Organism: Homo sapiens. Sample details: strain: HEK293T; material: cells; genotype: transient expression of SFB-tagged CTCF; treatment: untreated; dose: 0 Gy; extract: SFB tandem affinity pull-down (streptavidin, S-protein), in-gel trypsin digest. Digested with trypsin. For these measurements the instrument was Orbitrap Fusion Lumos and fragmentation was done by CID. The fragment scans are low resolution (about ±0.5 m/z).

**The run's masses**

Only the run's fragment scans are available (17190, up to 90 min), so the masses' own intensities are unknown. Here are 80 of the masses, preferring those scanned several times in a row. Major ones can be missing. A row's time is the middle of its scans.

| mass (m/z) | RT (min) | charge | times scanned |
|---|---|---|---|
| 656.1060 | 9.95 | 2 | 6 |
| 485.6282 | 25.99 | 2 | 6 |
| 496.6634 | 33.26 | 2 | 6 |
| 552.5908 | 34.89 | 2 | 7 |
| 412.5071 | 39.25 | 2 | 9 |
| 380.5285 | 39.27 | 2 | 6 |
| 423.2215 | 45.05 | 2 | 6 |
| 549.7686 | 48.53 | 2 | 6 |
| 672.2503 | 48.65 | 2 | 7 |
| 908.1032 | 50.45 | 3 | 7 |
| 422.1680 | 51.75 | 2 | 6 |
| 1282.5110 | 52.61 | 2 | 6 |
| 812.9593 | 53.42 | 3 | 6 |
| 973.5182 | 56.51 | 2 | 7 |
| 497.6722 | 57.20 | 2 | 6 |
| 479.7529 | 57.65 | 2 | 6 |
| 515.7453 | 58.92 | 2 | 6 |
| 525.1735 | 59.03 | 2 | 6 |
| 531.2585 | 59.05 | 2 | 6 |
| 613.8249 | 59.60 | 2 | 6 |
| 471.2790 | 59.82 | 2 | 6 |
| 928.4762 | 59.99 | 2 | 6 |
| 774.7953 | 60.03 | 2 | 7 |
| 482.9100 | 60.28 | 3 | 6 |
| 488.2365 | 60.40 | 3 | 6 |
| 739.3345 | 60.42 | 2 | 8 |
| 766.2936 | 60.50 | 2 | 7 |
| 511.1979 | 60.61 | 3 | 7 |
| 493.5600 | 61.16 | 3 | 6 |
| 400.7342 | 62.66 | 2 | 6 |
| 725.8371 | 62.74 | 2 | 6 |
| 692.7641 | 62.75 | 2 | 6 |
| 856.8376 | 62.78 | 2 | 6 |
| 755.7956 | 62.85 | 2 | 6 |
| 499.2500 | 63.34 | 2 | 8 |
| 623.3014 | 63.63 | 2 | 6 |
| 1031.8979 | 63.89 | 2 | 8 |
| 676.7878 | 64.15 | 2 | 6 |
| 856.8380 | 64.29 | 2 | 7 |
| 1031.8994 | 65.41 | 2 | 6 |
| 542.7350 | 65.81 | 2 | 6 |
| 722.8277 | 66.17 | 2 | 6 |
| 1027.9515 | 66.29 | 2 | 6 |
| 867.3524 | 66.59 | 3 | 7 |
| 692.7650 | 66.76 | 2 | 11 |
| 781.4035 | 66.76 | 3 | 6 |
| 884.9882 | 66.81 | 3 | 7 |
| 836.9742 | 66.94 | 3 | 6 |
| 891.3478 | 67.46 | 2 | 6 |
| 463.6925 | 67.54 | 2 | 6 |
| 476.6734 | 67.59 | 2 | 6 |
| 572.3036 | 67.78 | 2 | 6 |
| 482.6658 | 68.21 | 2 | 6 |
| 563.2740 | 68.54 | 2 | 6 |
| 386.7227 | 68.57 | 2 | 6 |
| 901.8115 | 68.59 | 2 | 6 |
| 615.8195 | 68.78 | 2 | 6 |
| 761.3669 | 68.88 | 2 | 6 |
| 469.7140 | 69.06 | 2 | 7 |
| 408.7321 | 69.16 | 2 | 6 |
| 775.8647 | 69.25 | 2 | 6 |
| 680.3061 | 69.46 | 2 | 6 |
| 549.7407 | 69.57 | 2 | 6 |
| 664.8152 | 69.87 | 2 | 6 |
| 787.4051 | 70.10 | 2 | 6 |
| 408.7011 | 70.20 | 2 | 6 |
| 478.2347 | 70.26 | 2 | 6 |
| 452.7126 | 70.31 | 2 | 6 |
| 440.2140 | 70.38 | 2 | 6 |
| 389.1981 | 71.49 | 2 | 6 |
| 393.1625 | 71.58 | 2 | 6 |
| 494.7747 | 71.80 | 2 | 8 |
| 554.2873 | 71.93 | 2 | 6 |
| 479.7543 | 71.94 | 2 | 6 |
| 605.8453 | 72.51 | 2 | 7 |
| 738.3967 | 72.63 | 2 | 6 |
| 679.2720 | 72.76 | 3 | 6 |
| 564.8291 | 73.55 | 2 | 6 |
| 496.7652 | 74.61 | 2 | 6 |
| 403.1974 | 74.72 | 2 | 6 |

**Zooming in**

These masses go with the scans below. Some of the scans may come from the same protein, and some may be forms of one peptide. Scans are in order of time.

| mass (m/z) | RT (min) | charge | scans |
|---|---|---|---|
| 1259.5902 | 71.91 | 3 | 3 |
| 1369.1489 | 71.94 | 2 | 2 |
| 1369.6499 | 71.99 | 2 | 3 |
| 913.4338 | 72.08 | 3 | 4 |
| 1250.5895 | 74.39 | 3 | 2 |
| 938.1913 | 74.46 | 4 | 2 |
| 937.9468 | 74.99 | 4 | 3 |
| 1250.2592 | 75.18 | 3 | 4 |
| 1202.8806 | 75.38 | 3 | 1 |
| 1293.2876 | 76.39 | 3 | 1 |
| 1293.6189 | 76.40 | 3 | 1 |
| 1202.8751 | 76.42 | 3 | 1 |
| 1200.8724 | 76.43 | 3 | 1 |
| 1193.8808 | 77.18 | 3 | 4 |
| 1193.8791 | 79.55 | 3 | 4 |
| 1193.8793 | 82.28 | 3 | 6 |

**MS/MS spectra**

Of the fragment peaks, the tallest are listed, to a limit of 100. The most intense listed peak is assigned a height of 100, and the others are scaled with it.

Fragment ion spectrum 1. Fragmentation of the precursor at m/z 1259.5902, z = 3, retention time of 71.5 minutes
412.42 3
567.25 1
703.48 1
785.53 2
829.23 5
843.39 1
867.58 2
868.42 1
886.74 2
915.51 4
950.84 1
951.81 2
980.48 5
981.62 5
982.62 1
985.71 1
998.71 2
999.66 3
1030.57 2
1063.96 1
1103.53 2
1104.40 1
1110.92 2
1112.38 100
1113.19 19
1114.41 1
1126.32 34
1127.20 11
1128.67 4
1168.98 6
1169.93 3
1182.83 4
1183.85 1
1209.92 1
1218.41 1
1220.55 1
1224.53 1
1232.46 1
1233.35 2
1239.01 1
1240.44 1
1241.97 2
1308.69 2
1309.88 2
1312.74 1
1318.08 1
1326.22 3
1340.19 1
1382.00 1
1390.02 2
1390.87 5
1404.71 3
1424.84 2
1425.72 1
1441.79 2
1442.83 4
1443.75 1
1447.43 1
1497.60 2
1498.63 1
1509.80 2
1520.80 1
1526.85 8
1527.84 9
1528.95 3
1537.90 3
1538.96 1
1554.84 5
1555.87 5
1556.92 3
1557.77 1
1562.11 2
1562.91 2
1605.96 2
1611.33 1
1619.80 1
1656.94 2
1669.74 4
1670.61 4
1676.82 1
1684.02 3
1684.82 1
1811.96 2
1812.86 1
What each peak is:
412.42,y4
915.51,y8
1030.57,y9 +D
829.23,y14^2+
1112.38,y19^2+
1562.11,y27^2+
1441.79,b14
1554.84,b15 +L
980.48,b10-H2O
1526.85,a15
1555.87,b15 M+1
Proposed sequence: (+27.99)-VGANGEVETLEQGELPPQEDPSWQKDPDYQPPAK, long shot, 35%
Protein: Transcriptional repressor CTCF (CTCF, P49711), if the peptide is right

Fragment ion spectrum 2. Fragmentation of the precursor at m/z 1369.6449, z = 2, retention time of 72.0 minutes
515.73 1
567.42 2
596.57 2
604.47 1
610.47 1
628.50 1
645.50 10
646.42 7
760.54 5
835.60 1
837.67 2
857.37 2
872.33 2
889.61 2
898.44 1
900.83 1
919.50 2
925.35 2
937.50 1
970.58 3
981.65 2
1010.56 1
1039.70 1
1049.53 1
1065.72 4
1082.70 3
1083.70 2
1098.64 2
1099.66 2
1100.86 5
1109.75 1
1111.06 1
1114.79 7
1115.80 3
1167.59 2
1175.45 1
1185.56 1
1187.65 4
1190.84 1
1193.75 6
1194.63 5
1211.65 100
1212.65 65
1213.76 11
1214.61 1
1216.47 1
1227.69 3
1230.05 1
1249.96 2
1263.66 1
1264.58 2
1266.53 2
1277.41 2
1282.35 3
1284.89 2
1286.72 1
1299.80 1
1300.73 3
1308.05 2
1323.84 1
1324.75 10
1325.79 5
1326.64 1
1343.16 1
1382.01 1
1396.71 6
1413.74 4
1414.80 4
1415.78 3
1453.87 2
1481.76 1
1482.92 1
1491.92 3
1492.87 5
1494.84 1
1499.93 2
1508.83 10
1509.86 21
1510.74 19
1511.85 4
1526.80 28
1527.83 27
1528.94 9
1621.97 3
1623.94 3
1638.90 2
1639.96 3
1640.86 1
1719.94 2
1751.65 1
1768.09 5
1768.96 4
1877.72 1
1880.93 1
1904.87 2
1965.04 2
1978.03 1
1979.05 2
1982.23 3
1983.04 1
What each peak is:
645.50,y5
760.54,y6 +D
889.61,y7 +E
1114.79,y9 +PQ
1211.65,y10 +P
1324.75,y11 +L
1638.90,y14 +QGE
1768.09,y15 +E
1982.23,y17 +TL
970.58,b10
1227.69,b12 +EQ
1284.89,b13 +G
1413.74,b14 +E
1526.80,b15 +L
1623.94,b16 +P
872.33,y7-NH3
1193.75,y10-H2O
1492.87,y13-H2O
1621.97,y14-NH3
1965.04,y17-NH3
1082.70,b11-NH3
1396.71,b14-NH3
1508.83,b15-H2O
1509.86,b15-NH3
1083.70,b11-NH3 M+1
1115.80,y9 M+1
1212.65,y10 M+1
1325.79,y11 M+1
1414.80,b14 M+1
1527.83,b15 M+1
1639.96,y14 M+1
1768.96,y15 M+1
1983.04,y17 M+1
Proposed sequence: VGANGEVETLEQGELPPQEDPSWQK via the M+1 peak, very likely, 90%
Protein: Transcriptional repressor CTCF (CTCF, P49711)

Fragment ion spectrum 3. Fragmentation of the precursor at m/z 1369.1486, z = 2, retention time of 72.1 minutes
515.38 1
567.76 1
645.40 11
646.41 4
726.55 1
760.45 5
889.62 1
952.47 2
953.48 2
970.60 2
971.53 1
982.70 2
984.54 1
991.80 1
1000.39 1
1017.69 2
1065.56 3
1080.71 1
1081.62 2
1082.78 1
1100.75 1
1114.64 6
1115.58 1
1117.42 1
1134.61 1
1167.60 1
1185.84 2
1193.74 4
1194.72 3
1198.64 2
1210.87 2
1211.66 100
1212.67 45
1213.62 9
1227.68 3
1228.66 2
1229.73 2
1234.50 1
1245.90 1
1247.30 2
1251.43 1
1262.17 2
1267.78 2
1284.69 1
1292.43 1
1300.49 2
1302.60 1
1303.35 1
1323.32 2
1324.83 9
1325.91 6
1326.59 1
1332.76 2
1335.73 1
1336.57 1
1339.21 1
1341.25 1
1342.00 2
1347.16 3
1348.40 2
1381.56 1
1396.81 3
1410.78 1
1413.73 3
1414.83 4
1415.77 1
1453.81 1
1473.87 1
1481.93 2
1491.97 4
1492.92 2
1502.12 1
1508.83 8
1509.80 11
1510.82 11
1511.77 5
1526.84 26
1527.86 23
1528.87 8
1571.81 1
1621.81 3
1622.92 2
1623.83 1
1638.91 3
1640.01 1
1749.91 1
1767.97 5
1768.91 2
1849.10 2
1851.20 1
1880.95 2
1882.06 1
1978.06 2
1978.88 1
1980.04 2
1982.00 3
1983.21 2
What each peak is:
645.40,y5
760.45,y6 +D
1114.64,y9 +PQE
1211.66,y10 +P
1324.83,y11 +L
1510.82,y13 +GE
1638.91,y14 +Q
1767.97,y15 +E
1880.95,y16 +L
1982.00,y17 +T
1227.68,b12
1413.73,b14 +GE
1526.84,b15 +L
1193.74,y10-H2O
1621.81,y14-NH3
1267.78,b13-NH3
1396.81,b14-NH3
1508.83,b15-H2O
1509.80,b15-NH3
646.41,y5 M+1
1115.58,y9 M+1
1212.67,y10 M+1
1228.66,b12 M+1
1325.91,y11 M+1
1511.77,y13 M+1
1527.86,b15 M+1
1622.92,y14-NH3 M+1
1640.01,y14 M+1
1768.91,y15 M+1
1882.06,y16 M+1
Proposed sequence: VGANGEVETLEQGELPPQEDPSWQK, near certain, 99%
Protein: Transcriptional repressor CTCF (CTCF, P49711)

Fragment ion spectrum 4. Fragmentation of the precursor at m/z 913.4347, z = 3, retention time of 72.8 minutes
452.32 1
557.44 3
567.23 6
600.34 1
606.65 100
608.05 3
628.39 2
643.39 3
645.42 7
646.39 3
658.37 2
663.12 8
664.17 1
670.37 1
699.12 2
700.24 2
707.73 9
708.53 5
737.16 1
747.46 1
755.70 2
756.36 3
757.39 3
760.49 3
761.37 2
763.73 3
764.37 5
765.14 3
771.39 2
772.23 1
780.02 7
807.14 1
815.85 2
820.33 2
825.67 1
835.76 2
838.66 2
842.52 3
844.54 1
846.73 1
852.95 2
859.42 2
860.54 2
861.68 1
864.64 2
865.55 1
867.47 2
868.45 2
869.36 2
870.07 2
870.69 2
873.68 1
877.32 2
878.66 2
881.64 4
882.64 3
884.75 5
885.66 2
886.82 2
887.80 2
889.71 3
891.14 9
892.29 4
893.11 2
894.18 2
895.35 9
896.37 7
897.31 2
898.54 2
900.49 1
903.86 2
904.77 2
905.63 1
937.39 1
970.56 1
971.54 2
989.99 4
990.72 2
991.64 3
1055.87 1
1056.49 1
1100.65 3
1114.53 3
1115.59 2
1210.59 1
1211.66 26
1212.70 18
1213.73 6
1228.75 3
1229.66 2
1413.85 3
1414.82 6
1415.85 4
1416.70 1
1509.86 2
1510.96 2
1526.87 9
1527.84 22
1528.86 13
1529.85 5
Against scan 3, the neutral mass is about 1.00 Da heavier. The peaks in common include scan 3's y5, y6, y9 and y10.
What each peak is:
645.42,y5
760.49,y6 +D
1114.53,y9 +PQE
1211.66,y10 +P
606.65,y10^2+
663.12,y11^2+ +L
884.75,y15^2+
991.64,y17^2+ +TL
971.54,b10
1100.65,b11 +E
1228.75,b12 +Q
643.39,b13^2+ +G
1414.82,b14 +E
707.73,b14^2+
1527.84,b15 +L
646.39,y5 M+1
1115.59,y9 M+1
1212.70,y10 M+1
1229.66,b12 M+1
1415.85,b14 M+1
1528.86,b15 M+1
Proposed sequence: VGAN(+0.98)GEVETLEQGELPPQEDPSWQK, likely, 80% / VGANGEVETLEQ(+0.98)GELPPQEDPSWQK, long shot, 5%
Positional isomers that this scan does not fully resolve.
Protein: Transcriptional repressor CTCF (CTCF, P49711)

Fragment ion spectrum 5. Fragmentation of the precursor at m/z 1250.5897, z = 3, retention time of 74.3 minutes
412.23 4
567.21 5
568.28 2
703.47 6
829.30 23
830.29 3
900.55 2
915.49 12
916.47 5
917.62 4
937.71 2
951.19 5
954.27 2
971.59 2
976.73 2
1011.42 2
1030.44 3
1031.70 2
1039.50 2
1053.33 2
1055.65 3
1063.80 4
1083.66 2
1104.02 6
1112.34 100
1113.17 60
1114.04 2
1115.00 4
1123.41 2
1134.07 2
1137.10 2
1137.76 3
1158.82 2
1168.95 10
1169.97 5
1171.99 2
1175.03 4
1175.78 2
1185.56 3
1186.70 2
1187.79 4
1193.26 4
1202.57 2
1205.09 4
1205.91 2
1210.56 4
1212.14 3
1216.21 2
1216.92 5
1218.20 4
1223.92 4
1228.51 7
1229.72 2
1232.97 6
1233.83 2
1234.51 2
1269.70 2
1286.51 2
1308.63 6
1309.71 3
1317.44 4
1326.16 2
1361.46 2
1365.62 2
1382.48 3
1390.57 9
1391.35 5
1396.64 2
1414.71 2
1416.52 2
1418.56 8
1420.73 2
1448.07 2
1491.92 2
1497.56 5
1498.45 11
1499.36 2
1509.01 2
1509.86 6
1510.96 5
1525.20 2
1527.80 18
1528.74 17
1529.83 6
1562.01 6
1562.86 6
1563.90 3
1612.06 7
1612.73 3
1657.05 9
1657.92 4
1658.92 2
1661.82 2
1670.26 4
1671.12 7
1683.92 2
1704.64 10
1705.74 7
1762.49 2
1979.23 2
What each peak is:
412.23,y4
703.47,y6 +YQ
915.49,y8 +PD
1030.44,y9 +D
1657.05,y14
829.30,y14^2+
951.19,y16^2+ +ED
1063.80,y18^2+ +PQ
1112.34,y19^2+ +P
1390.57,y24^2+
1612.06,y28^2+
1704.64,y30^2+ +GE
1228.51,b12
1414.71,b14 +GE
1527.80,b15 +L
1210.56,b12-H2O
1396.64,b14-H2O
1509.86,b15-H2O
1168.95,y20^2+ or y31-H2O^3+
1510.96,b15-H2O M+1
1528.74,b15 M+1
1657.92,y14 M+1
Proposed sequence: VGANGEVETLEQ(+0.98)GELPPQEDPSWQKDPDYQPPAK, likely, 70% / VGAN(+0.98)GEVETLEQGELPPQEDPSWQKDPDYQPPAK, long shot, 15%
Positional isomers that this scan does not fully resolve.
Protein: Transcriptional repressor CTCF (CTCF, P49711), if the peptide is right

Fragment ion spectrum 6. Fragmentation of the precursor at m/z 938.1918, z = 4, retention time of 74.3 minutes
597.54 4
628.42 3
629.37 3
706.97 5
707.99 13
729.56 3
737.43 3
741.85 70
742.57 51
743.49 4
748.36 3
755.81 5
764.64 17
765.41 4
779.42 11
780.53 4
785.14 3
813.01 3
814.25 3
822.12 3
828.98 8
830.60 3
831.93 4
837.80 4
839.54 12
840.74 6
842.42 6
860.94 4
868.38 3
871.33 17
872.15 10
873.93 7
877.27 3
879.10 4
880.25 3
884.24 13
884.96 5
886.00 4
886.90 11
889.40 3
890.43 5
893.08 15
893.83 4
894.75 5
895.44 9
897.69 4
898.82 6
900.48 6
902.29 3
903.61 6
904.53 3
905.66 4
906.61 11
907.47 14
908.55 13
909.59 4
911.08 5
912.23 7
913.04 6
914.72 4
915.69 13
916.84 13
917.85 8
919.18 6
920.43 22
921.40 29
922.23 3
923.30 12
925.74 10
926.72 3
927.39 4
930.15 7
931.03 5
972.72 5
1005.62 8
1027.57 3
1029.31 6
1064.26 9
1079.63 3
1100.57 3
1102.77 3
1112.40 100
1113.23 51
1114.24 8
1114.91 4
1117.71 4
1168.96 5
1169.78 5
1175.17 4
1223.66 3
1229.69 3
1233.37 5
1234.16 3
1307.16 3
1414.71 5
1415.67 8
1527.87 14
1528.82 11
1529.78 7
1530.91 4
What each peak is:
915.69,y8
1112.40,y19^2+
741.85,y19^3+
779.42,y20^3+ +L
884.24,y23^3+ +QGE
628.42,b7
1100.57,b11
1414.71,b14 +QGE
707.99,b14^2+
1527.87,b15 +L
764.64,b15^2+
925.74,b18^2+ +PPQ
1528.82,b15 M+1
Proposed sequence: VGAN(+0.98)GEVETLEQGELPPQEDPSWQKDPDYQPPAK, toss-up, 60%
Protein: Transcriptional repressor CTCF (CTCF, P49711), if the peptide is right

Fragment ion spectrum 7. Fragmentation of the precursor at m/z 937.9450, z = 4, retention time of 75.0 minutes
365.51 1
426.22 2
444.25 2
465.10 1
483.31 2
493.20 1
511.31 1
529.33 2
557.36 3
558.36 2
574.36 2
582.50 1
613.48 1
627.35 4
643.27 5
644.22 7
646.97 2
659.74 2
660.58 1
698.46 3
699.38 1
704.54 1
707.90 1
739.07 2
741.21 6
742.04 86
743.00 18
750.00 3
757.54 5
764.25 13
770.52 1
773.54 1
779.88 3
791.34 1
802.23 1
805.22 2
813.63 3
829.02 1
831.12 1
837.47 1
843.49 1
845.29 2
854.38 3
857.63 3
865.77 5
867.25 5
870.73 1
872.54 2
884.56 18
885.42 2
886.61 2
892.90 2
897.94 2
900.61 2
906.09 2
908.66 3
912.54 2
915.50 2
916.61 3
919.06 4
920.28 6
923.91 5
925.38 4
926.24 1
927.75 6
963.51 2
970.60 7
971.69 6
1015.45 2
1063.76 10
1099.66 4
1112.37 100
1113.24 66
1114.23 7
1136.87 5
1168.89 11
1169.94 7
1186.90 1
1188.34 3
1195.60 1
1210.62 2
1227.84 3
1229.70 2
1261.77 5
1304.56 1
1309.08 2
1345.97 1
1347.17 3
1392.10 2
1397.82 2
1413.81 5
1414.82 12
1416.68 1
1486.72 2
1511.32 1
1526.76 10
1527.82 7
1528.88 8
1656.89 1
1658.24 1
Compared with scan 3, this peptide measures about 1011.47 Da heavier. Shared peaks include scan 3's b12, b14 and b15.
What each peak is:
1063.76,y18^2+
1112.37,y19^2+ +P
742.04,y19^3+
1168.89,y20^2+ +L
1261.77,y22^2+ +GE
884.56,y23^3+ +Q
627.35,b7
857.63,b9 +ET
970.60,b10 +L
1099.66,b11 +E
1227.84,b12 +Q
1413.81,b14 +GE
1526.76,b15 +L
764.25,b15^2+
971.69,b10 M+1
1527.82,b15 M+1
Proposed sequence: VGANGEVETLEQGELPPQEDPSWQKDPDYQPPAK, very likely, 90%
Protein: Transcriptional repressor CTCF (CTCF, P49711)

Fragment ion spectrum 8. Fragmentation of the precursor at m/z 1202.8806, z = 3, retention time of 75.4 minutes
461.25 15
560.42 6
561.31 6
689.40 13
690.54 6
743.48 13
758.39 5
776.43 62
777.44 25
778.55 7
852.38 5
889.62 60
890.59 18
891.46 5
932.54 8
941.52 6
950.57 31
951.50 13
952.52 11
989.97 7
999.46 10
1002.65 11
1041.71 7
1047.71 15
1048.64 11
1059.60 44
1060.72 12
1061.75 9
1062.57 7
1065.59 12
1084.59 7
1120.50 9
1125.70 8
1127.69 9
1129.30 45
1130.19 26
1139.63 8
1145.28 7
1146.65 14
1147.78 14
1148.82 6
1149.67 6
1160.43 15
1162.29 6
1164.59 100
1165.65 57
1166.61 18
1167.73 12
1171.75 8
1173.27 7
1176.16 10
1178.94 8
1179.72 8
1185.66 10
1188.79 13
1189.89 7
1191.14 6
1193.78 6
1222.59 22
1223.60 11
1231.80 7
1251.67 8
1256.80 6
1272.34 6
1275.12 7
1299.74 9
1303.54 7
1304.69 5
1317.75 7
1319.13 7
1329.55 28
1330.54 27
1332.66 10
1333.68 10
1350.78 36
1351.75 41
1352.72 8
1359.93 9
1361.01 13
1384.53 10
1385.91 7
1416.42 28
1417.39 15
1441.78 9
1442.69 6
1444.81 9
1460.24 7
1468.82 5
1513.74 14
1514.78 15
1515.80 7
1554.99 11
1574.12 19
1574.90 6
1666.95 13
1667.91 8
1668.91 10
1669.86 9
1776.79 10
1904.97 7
What each peak is:
461.25,y4
560.42,y5 +V
689.40,y6 +E
776.43,y7 +S
889.62,y8 +L
1002.65,y9 +L
1059.60,y10 +G
1188.79,y11 +E
1444.81,y13 +QQ
989.97,y17^2+
1047.71,y18^2+ +D
1129.30,y19^2+ +Y
1178.94,y20^2+ +V
1329.55,y23^2+ +DVS
950.57,b8
1065.59,b9 +D
1164.59,b10 +V
1251.67,b11 +S
1350.78,b12 +V
1513.74,b13 +Y
1904.97,b16 +DFE
1359.93,b23^2+
1416.42,b24^2+ +L
758.39,y7-H2O
1041.71,y10-H2O
1171.75,y11-NH3
1299.74,y12-NH3
932.54,b8-H2O
1332.66,b12-H2O
1574.12,b27^2+ or y14
690.54,y6 M+1
777.44,y7 M+1
890.59,y8 M+1
951.50,b8 M+1
1060.72,y10 M+1
1165.65,b10 M+1
1189.89,y11 M+1
Proposed sequence: YTEEGK(+27.99)DVDVSVYDFEEEQQEGLLSEVNAEK, likely, 80%
Protein: Transcriptional repressor CTCF (CTCF, P49711), if the peptide is right

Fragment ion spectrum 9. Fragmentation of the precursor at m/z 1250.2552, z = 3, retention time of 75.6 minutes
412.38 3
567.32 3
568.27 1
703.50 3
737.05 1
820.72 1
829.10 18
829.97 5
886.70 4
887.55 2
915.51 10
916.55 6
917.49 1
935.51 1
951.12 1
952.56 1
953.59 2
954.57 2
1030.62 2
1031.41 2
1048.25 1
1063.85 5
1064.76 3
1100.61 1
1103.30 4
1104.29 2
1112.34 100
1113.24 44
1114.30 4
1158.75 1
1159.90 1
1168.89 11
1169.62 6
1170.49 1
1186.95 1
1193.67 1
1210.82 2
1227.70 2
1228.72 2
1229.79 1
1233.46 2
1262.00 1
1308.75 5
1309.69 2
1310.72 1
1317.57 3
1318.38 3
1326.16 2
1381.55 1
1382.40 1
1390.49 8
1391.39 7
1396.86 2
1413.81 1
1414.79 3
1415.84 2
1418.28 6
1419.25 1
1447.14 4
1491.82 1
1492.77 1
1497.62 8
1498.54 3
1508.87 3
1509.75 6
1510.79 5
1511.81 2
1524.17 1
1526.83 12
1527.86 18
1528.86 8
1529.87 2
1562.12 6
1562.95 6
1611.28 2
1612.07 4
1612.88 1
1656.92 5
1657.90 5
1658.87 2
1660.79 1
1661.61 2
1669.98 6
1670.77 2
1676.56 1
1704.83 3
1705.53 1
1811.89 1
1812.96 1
Same neutral mass as scan 7, in a different charge state. Recurring here: scan 7's b12, b15, y18^2+, y19^2+ and y20^2+.
What each peak is:
412.38,y4
703.50,y6 +YQ
915.51,y8 +PD
1656.92,y14
829.10,y14^2+
886.70,y15^2+ +D
1063.85,y18^2+ +PQE
1112.34,y19^2+ +P
1168.89,y20^2+ +L
1390.49,y24^2+
1447.14,y25^2+ +L
1497.62,y26^2+ +T
1562.12,y27^2+ +E
1227.70,b12
1526.83,b15 +GEL
1508.87,b15-H2O
1509.75,b15-NH3
916.55,y8 M+1
1510.79,b15-NH3 M+1
1657.90,y14 M+1
Proposed sequence: VGANGEVETLEQGELPPQEDPSWQKDPDYQPPAK, near certain, 99%
Protein: Transcriptional repressor CTCF (CTCF, P49711)

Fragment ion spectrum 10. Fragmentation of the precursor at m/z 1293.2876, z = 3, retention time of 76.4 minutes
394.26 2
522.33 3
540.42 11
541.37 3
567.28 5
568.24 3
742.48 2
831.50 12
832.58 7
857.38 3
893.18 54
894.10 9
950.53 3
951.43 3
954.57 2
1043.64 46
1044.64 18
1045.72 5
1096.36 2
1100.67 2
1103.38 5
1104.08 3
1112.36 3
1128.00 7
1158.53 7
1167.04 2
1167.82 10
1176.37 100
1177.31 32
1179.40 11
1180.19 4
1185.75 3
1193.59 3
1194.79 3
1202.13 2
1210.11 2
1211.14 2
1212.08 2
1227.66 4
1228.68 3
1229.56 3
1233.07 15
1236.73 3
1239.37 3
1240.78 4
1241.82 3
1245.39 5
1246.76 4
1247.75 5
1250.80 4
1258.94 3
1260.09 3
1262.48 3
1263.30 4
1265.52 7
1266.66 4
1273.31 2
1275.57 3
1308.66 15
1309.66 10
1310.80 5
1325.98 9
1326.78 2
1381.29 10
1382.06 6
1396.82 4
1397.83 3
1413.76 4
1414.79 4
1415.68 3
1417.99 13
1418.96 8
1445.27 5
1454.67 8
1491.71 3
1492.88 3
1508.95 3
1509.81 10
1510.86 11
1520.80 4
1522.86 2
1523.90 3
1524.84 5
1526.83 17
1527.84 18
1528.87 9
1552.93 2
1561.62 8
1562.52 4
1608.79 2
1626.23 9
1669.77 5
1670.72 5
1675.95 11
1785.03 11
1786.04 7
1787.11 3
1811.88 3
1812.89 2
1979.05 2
Against scan 7, the neutral mass is about 129.09 Da heavier. Shared peaks include scan 7's b9, b12, b14 and b15. Shifted by that mass, divided by the ion's charge: that scan's y22^2+ to 1325.98 (y23^2+ here).
What each peak is:
540.42,y5
831.50,y7 +YQ
1043.64,y9 +PD
1785.03,y15
893.18,y15^2+
950.53,y16^2+ +D
1176.37,y20^2+
1325.98,y23^2+ +GEL
1454.67,y25^2+ +EQ
1626.23,y28^2+ +ETL
1675.95,y29^2+ +V
857.38,b9
1227.66,b12 +LEQ
1413.76,b14 +GE
1526.83,b15 +L
1979.05,b19
1417.99,b26^2+
1167.82,y20-H2O^2+
1381.29,y24-H2O^2+
1509.81,b15-NH3
541.37,y5 M+1
832.58,y7 M+1
1044.64,y9 M+1
1228.68,b12 M+1
1527.84,b15 M+1
1786.04,y15 M+1
Proposed sequence: VGANGEVETLEQGELPPQ(+0.98)EDPSWQKDPDYQPPAKK, likely, 70% / VGANGEVETLEQGELPPQEDPSWQ(+0.98)KDPDYQPPAKK, long shot, 15%
Positional isomers that this scan does not fully resolve.
Protein: Transcriptional repressor CTCF (CTCF, P49711)

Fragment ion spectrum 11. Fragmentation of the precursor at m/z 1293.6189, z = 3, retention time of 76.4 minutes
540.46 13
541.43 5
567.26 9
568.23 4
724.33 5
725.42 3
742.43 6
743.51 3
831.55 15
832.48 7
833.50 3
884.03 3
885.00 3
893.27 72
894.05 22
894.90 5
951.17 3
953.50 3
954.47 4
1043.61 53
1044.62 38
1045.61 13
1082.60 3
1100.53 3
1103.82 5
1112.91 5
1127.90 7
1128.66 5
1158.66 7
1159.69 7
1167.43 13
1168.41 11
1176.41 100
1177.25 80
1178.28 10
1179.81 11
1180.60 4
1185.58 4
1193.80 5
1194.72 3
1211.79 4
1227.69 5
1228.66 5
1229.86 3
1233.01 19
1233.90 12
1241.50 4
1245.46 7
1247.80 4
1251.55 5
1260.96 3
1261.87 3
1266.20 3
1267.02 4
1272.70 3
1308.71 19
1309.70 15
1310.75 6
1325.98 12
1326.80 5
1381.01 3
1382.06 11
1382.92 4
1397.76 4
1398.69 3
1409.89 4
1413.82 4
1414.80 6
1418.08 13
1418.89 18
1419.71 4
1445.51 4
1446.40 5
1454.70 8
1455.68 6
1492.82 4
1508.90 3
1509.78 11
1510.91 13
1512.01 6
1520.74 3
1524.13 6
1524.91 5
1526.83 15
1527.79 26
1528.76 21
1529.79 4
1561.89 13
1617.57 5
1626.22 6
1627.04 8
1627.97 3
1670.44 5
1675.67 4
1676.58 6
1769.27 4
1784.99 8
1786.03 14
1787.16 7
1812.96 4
What each peak is:
540.46,y5
831.55,y7 +YQ
1043.61,y9 +PD
1158.66,y10 +D
1786.03,y15
1176.41,y20^2+
1233.01,y21^2+ +L
1325.98,y23^2+ +GE
1561.89,y27^2+
1179.81,y31^3+
1227.69,b12
1413.82,b14 +GE
1526.83,b15 +L
1418.08,b26^2+
1397.76,y12-H2O
953.50,b10-NH3
1082.60,b11-NH3
1508.90,b15-H2O
1509.78,b15-NH3
541.43,y5 M+1
832.48,y7 M+1
1044.62,y9 M+1
1228.66,b12 M+1
1398.69,y12-H2O M+1
1787.16,y15 M+1
Proposed sequence: VGANGEVETLEQGELPPQEDPSWQ(+0.98)KDPDYQPPAKK via the M+1 peak, toss-up, 50% / VGANGEVETLEQGELPPQ(+0.98)EDPSWQKDPDYQPPAKK via the M+1 peak, long shot, 25% / VGANGEVETLEQGELPPQEDPSWQKDPDYQ(+0.98)PPAKK via the M+1 peak, long shot, 10%
Protein: Transcriptional repressor CTCF (CTCF, P49711)

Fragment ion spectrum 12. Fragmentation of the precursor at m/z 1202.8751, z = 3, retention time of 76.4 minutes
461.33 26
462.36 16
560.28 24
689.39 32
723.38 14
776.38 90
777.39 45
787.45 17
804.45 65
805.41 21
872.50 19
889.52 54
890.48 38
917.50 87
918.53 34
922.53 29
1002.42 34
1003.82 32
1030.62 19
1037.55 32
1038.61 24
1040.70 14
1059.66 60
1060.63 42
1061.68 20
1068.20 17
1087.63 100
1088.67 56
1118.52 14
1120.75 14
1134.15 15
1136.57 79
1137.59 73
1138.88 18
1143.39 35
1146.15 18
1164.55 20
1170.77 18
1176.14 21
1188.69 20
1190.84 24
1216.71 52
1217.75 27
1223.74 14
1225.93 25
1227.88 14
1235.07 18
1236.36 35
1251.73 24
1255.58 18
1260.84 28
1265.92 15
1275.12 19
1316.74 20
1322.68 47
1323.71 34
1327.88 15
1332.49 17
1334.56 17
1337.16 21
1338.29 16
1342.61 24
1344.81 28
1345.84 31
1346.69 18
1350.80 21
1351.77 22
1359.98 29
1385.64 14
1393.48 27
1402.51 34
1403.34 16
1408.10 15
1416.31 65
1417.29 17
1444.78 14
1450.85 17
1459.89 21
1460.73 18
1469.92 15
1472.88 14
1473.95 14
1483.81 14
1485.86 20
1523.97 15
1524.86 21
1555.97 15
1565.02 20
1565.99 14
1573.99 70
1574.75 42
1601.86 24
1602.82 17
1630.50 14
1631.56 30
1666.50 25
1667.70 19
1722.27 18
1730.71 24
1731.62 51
What each peak is:
461.33,y4
560.28,y5 +V
689.39,y6 +E
804.45,y7 +S(+27.99)
917.50,y8 +L
1030.62,y9 +L
1087.63,y10 +G
1216.71,y11 +E
1344.81,y12 +Q
1472.88,y13 +Q
1601.86,y14 +E
1143.39,y19^2+
1236.36,y21^2+ +SV
922.53,b8
1037.55,b9 +D
1136.57,b10 +V
1223.74,b11 +S
1322.68,b12 +V
1485.86,b13 +Y
1068.20,b18^2+
1260.84,b21^2+ +QQE
1345.84,b23^2+ +GL
1402.51,b24^2+ +L
1459.89,b25^2+ +S(+27.99)
1573.99,b27^2+ +EV
1666.50,b29^2+ +NA
787.45,y7-NH3
1118.52,b10-H2O
1251.73,b21-H2O^2+
1003.82,b17^2+ or y17^2+
918.53,y8 M+1
1038.61,b9 M+1
1088.67,y10 M+1
1217.75,y11 M+1
1323.71,b12 M+1
1473.95,y13 M+1
1602.82,y14 M+1
Proposed sequence: YTEEGKDVDVSVYDFEEEQQEGLLS(+27.99)EVNAEK, toss-up, 45% / YTEEGKDVDVS(+27.99)VYDFEEEQQEGLLSEVNAEK, long shot, 15%
Positional isomers that this scan does not fully resolve.
Protein: Transcriptional repressor CTCF (CTCF, P49711), if the peptide is right

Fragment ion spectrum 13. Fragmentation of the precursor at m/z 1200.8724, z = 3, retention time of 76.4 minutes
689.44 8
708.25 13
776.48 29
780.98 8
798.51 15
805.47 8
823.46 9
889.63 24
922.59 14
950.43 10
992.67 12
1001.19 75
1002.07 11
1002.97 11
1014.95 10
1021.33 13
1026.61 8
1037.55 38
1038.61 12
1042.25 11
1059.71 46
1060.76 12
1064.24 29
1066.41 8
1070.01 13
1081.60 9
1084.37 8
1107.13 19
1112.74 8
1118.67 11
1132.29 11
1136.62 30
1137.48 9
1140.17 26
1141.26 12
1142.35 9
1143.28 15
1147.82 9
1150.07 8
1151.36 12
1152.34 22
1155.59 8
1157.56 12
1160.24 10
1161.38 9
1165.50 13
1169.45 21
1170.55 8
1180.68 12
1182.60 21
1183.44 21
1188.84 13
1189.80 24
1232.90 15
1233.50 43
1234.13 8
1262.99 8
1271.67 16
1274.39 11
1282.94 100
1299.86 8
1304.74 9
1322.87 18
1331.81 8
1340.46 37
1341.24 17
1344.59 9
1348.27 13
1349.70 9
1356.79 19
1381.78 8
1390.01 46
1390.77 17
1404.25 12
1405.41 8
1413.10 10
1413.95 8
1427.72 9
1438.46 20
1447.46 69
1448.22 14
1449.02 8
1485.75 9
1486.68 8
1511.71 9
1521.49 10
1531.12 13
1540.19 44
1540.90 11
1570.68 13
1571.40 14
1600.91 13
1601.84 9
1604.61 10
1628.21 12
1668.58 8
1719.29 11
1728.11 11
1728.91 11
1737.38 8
What each peak is:
689.44,y6
776.48,y7 +S
889.63,y8 +L
1059.71,y10 +GL
1188.84,y11 +E
1001.19,y17^2+
1140.17,y19^2+ +YD
1189.80,y20^2+ +V
1233.50,y21^2+ +S
1282.94,y22^2+ +V
1340.46,y23^2+ +D
1390.01,y24^2+ +V
1447.46,y25^2+ +D
1540.19,y27^2+ +GK
1604.61,y28^2+ +E
823.46,b7
922.59,b8 +V
1037.55,b9 +D
1136.62,b10 +V
1485.75,b13 +SVY
1143.28,b19^2+
1271.67,b21^2+ +QE
1356.79,b23^2+ +GL
1521.49,b26^2+ +LSE
1728.11,b30^2+
805.47,b7-H2O
1304.74,b12-H2O
1038.61,b9 M+1
1060.76,y10 M+1
1137.48,b10 M+1
1486.68,b13 M+1
Proposed sequence: YTEEGKDVDVSVYDFEEEQQEGLLSEVNAEK and a sodium ion in place of a proton (+21.982 Da), position not fixed by the fragments, very likely, 90%
Protein: Transcriptional repressor CTCF (CTCF, P49711)

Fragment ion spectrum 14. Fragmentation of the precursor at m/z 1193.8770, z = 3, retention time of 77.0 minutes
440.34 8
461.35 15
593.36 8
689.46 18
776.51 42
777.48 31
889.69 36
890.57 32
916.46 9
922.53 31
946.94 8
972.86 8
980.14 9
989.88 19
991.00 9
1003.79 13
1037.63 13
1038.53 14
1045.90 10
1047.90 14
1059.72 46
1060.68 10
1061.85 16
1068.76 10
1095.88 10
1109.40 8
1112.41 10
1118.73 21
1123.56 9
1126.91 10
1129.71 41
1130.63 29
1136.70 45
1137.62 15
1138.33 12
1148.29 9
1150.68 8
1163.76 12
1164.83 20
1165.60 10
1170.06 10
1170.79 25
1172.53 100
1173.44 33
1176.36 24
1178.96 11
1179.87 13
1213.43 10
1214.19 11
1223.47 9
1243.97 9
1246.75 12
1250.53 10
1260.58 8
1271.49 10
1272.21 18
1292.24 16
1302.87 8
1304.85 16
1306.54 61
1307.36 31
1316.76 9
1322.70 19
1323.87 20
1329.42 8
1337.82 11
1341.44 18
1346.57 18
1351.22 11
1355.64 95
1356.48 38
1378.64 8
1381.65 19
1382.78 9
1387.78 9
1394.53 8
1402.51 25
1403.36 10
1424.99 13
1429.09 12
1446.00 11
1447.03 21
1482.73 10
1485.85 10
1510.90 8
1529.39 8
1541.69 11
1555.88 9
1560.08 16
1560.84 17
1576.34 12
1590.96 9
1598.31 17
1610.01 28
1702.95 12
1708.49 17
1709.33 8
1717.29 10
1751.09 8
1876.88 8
What each peak is:
461.35,y4
689.46,y6 +EV
776.51,y7 +S
889.69,y8 +L
1059.72,y10 +GL
1316.76,y12 +QE
1702.95,y15 +EEQ
916.46,y16^2+ +E
1047.90,y18^2+ +DF
1178.96,y20^2+ +VY
1329.42,y23^2+ +DVS
922.53,b8
1037.63,b9 +D
1136.70,b10 +V
1322.70,b12 +SV
1485.85,b13 +Y
1876.88,b16 +DFE
1003.79,b17^2+ +E
1260.58,b21^2+
1402.51,b24^2+ +GLL
1446.00,b25^2+ +S
1560.08,b27^2+ +EV
1555.88,y14-H2O
1060.68,y10 M+1
1137.62,b10 M+1
1323.87,b12 M+1
Proposed sequence: YTEEGKDVDVSVYDFEEEQQEGLLSEVNAEK via the M+1 peak, toss-up, 40% / YTEEGKDVDVSVYDFEEEQ(+0.98)QEGLLSEVNAEK, long shot, 25%
Either deamidation, or the instrument picked a heavier isotope.
Protein: Transcriptional repressor CTCF (CTCF, P49711), if the peptide is right

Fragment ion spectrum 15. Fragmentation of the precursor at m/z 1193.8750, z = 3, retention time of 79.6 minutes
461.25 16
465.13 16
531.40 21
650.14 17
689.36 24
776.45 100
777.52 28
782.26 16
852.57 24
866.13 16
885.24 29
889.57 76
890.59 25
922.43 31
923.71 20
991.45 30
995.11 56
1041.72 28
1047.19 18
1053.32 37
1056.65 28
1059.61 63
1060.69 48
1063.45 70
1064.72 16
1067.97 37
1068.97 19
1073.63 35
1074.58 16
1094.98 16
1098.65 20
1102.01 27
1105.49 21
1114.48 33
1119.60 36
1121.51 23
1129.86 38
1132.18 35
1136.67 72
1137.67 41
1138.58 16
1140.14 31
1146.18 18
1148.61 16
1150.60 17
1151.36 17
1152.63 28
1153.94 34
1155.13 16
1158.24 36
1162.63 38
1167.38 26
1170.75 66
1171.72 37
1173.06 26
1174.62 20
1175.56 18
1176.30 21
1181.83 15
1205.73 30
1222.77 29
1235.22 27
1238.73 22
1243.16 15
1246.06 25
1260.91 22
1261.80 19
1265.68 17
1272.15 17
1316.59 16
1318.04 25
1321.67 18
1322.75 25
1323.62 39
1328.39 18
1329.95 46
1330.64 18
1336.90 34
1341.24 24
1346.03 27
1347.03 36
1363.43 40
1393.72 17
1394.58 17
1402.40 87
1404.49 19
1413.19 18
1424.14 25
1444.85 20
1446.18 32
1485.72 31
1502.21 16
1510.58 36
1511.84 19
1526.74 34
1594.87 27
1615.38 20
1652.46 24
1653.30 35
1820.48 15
Against scan 13, this peptide measures about 20.99 Da lighter. Recurring here: that scan's b8, b10, b13, y6, y7, y8 and y10. Shifted by that mass, divided by the ion's charge: scan 13's b23^2+ to 1346.03, b26^2+ to 1510.58, y19^2+ to 1129.86, y21^2+ to 1222.77, y22^2+ to 1272.15.
What each peak is:
461.25,y4
689.36,y6 +EV
776.45,y7 +S
889.57,y8 +L
1059.61,y10 +GL
1316.59,y12 +QE
852.57,y15^2+ +EEQ(+0.98)
1129.86,y19^2+
1222.77,y21^2+ +SV
1272.15,y22^2+ +V
1329.95,y23^2+ +D
922.43,b8
1136.67,b10 +DV
1322.75,b12 +SV
1485.72,b13 +Y
1067.97,b18^2+
1346.03,b23^2+
1446.18,b25^2+ +LS
1510.58,b26^2+ +E
1041.72,y10-H2O
1393.72,b24-H2O^2+
777.52,y7 M+1
890.59,y8 M+1
1060.69,y10 M+1
1137.67,b10 M+1
Proposed sequence: YTEEGKDVDVSVYDFEEEQ(+0.98)QEGLLSEVNAEK, toss-up, 55% / YTEEGKDVDVSVYDFEEEQQ(+0.98)EGLLSEVNAEK, long shot, 20% / YTEEGKDVDVSVYDFEEEQQEGLLSEVNAEK via the M+1 peak, long shot, 5%
Protein: Transcriptional repressor CTCF (CTCF, P49711)

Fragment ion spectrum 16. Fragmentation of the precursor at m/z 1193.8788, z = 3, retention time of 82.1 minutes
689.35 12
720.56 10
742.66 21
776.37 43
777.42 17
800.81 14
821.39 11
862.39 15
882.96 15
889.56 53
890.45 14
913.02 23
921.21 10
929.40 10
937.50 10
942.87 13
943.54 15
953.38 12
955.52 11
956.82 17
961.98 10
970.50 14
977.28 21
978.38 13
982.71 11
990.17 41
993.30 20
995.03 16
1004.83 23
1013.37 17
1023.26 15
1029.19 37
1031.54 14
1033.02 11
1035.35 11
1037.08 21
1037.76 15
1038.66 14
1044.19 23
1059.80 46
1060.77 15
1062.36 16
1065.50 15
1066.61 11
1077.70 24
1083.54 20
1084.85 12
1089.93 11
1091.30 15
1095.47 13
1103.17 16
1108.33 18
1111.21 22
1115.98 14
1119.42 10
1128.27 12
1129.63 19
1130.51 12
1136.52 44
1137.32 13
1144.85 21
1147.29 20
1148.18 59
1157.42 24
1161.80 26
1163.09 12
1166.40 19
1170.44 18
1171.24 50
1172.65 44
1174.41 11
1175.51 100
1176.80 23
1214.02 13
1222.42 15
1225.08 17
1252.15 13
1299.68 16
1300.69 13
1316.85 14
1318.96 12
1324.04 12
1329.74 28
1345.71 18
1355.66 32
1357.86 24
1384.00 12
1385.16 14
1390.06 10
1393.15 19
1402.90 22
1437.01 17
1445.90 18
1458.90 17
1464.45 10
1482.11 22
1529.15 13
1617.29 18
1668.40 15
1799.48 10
What each peak is:
689.35,y6
776.37,y7 +S
889.56,y8 +L
1059.80,y10 +GL
1316.85,y12 +QE
1445.90,y13 +Q(+0.98)
990.17,y17^2+
1129.63,y19^2+ +YD
1329.74,y23^2+
1136.52,b10
1402.90,b24^2+
1617.29,b28^2+
777.42,y7 M+1
890.45,y8 M+1
1060.77,y10 M+1
Proposed sequence: YTEEGKDVDVSVYDFEEEQ(+0.98)QEGLLSEVNAEK, long shot, 35% / YTEEGKDVDVSVYDFEEEQQEGLLSEVNAEK via the M+1 peak, long shot, 35% / YTEEGKDVDVSVYDFEEEQQ(+0.98)EGLLSEVNAEK, long shot, 15%
Protein: Transcriptional repressor CTCF (CTCF, P49711)

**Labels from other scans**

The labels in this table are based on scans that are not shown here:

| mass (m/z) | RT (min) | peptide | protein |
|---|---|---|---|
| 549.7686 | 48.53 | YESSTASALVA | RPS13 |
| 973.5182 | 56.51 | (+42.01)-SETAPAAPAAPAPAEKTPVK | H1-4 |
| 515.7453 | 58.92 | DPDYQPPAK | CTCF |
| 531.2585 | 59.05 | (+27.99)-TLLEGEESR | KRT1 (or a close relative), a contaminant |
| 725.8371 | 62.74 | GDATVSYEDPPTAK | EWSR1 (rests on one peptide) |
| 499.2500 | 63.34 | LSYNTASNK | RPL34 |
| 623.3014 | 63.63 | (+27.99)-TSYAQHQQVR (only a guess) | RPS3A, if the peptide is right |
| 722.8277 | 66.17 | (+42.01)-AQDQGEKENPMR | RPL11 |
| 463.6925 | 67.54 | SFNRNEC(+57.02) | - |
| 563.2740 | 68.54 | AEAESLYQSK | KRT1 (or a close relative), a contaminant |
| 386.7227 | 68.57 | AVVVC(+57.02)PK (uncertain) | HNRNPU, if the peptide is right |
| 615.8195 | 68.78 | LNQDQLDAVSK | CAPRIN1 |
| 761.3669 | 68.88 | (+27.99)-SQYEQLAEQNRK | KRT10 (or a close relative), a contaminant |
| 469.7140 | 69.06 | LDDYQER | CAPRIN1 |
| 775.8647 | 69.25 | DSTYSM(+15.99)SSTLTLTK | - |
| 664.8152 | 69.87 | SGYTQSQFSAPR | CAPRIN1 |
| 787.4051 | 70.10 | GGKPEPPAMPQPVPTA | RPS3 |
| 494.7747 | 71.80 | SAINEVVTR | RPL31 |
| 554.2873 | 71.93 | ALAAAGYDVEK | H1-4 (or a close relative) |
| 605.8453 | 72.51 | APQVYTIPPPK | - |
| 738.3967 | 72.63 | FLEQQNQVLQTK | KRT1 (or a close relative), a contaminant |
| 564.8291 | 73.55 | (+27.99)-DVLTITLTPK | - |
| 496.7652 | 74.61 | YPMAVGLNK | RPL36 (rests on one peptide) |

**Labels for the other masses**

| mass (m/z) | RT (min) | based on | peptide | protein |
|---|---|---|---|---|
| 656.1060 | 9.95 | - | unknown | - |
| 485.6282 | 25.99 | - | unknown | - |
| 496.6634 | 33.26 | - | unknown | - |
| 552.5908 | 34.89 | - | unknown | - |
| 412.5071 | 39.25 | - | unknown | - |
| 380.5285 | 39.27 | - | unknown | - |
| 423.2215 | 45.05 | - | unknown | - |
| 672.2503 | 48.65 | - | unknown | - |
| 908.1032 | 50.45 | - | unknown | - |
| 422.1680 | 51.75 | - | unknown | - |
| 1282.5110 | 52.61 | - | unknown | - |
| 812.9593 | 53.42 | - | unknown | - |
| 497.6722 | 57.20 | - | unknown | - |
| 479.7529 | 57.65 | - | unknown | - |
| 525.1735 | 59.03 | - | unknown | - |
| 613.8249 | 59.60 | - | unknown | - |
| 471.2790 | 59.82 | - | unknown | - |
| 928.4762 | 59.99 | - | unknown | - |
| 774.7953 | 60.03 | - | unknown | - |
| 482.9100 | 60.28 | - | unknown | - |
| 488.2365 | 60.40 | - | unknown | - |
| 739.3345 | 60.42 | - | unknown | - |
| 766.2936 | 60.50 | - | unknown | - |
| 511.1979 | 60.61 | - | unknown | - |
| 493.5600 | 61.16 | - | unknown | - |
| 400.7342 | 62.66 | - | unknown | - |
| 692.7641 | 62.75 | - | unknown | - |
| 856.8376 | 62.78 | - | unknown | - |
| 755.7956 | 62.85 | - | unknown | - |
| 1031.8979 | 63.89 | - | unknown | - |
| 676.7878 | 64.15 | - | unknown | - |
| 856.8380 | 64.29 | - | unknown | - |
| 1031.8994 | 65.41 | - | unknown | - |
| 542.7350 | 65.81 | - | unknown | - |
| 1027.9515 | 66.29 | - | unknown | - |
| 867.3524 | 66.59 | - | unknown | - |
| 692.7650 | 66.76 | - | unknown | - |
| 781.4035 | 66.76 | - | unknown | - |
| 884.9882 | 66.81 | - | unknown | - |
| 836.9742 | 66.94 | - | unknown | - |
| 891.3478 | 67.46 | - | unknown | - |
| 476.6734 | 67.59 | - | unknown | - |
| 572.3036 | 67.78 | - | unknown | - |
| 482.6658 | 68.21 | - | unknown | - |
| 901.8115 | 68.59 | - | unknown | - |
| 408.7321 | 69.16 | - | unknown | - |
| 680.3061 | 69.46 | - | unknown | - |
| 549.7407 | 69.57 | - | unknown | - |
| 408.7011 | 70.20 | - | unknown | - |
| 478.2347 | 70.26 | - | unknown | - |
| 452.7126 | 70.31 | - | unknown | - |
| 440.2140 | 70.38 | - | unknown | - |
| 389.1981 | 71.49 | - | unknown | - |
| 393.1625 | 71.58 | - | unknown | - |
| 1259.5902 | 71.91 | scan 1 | (+27.99)-VGANGEVETLEQGELPPQEDPSWQKDPDYQPPAK (only a guess) | CTCF, if the peptide is right |
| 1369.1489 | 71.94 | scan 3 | VGANGEVETLEQGELPPQEDPSWQK | CTCF |
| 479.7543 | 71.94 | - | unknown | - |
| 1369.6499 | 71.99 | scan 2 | VGANGEVETLEQGELPPQEDPSWQK via the M+1 peak | CTCF |
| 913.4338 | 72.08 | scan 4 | VGAN(+0.98)GEVETLEQGELPPQEDPSWQK (site uncertain) | CTCF |
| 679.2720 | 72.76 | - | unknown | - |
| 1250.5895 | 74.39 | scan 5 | VGANGEVETLEQ(+0.98)GELPPQEDPSWQKDPDYQPPAK (uncertain) | CTCF, if the peptide is right |
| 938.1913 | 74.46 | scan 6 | VGAN(+0.98)GEVETLEQGELPPQEDPSWQKDPDYQPPAK (uncertain) | CTCF, if the peptide is right |
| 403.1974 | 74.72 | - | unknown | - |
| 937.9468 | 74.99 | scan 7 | VGANGEVETLEQGELPPQEDPSWQKDPDYQPPAK | CTCF |
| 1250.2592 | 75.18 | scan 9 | VGANGEVETLEQGELPPQEDPSWQKDPDYQPPAK | CTCF |
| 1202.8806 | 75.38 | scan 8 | YTEEGK(+27.99)DVDVSVYDFEEEQQEGLLSEVNAEK (uncertain) | CTCF, if the peptide is right |
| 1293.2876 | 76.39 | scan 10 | VGANGEVETLEQGELPPQ(+0.98)EDPSWQKDPDYQPPAKK (site uncertain) | CTCF |
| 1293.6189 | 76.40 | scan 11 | VGANGEVETLEQGELPPQEDPSWQ(+0.98)KDPDYQPPAKK via the M+1 peak (uncertain) | CTCF |
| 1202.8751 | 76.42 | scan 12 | YTEEGKDVDVSVYDFEEEQQEGLLS(+27.99)EVNAEK (only a guess) | CTCF, if the peptide is right |
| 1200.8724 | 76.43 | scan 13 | YTEEGKDVDVSVYDFEEEQQEGLLSEVNAEK + a sodium ion in place of a proton (+21.982 Da) (site open) | CTCF |
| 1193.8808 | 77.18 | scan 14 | YTEEGKDVDVSVYDFEEEQQEGLLSEVNAEK via the M+1 peak (only a guess) | CTCF, if the peptide is right |
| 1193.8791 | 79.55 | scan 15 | YTEEGKDVDVSVYDFEEEQ(+0.98)QEGLLSEVNAEK (modification uncertain) | CTCF |
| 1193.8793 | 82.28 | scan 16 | YTEEGKDVDVSVYDFEEEQ(+0.98)QEGLLSEVNAEK (modification uncertain) | CTCF |

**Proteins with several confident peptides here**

- Scans 2, 3, 4, 7, 9, 10, 11, 13, 15 and 16: 4 peptides of Transcriptional repressor CTCF (CTCF, P49711). These scans cover residues 169-203 and 214-244 of its 727 residues. Scans 1, 5, 6, 8, 12 and 14 may belong here too.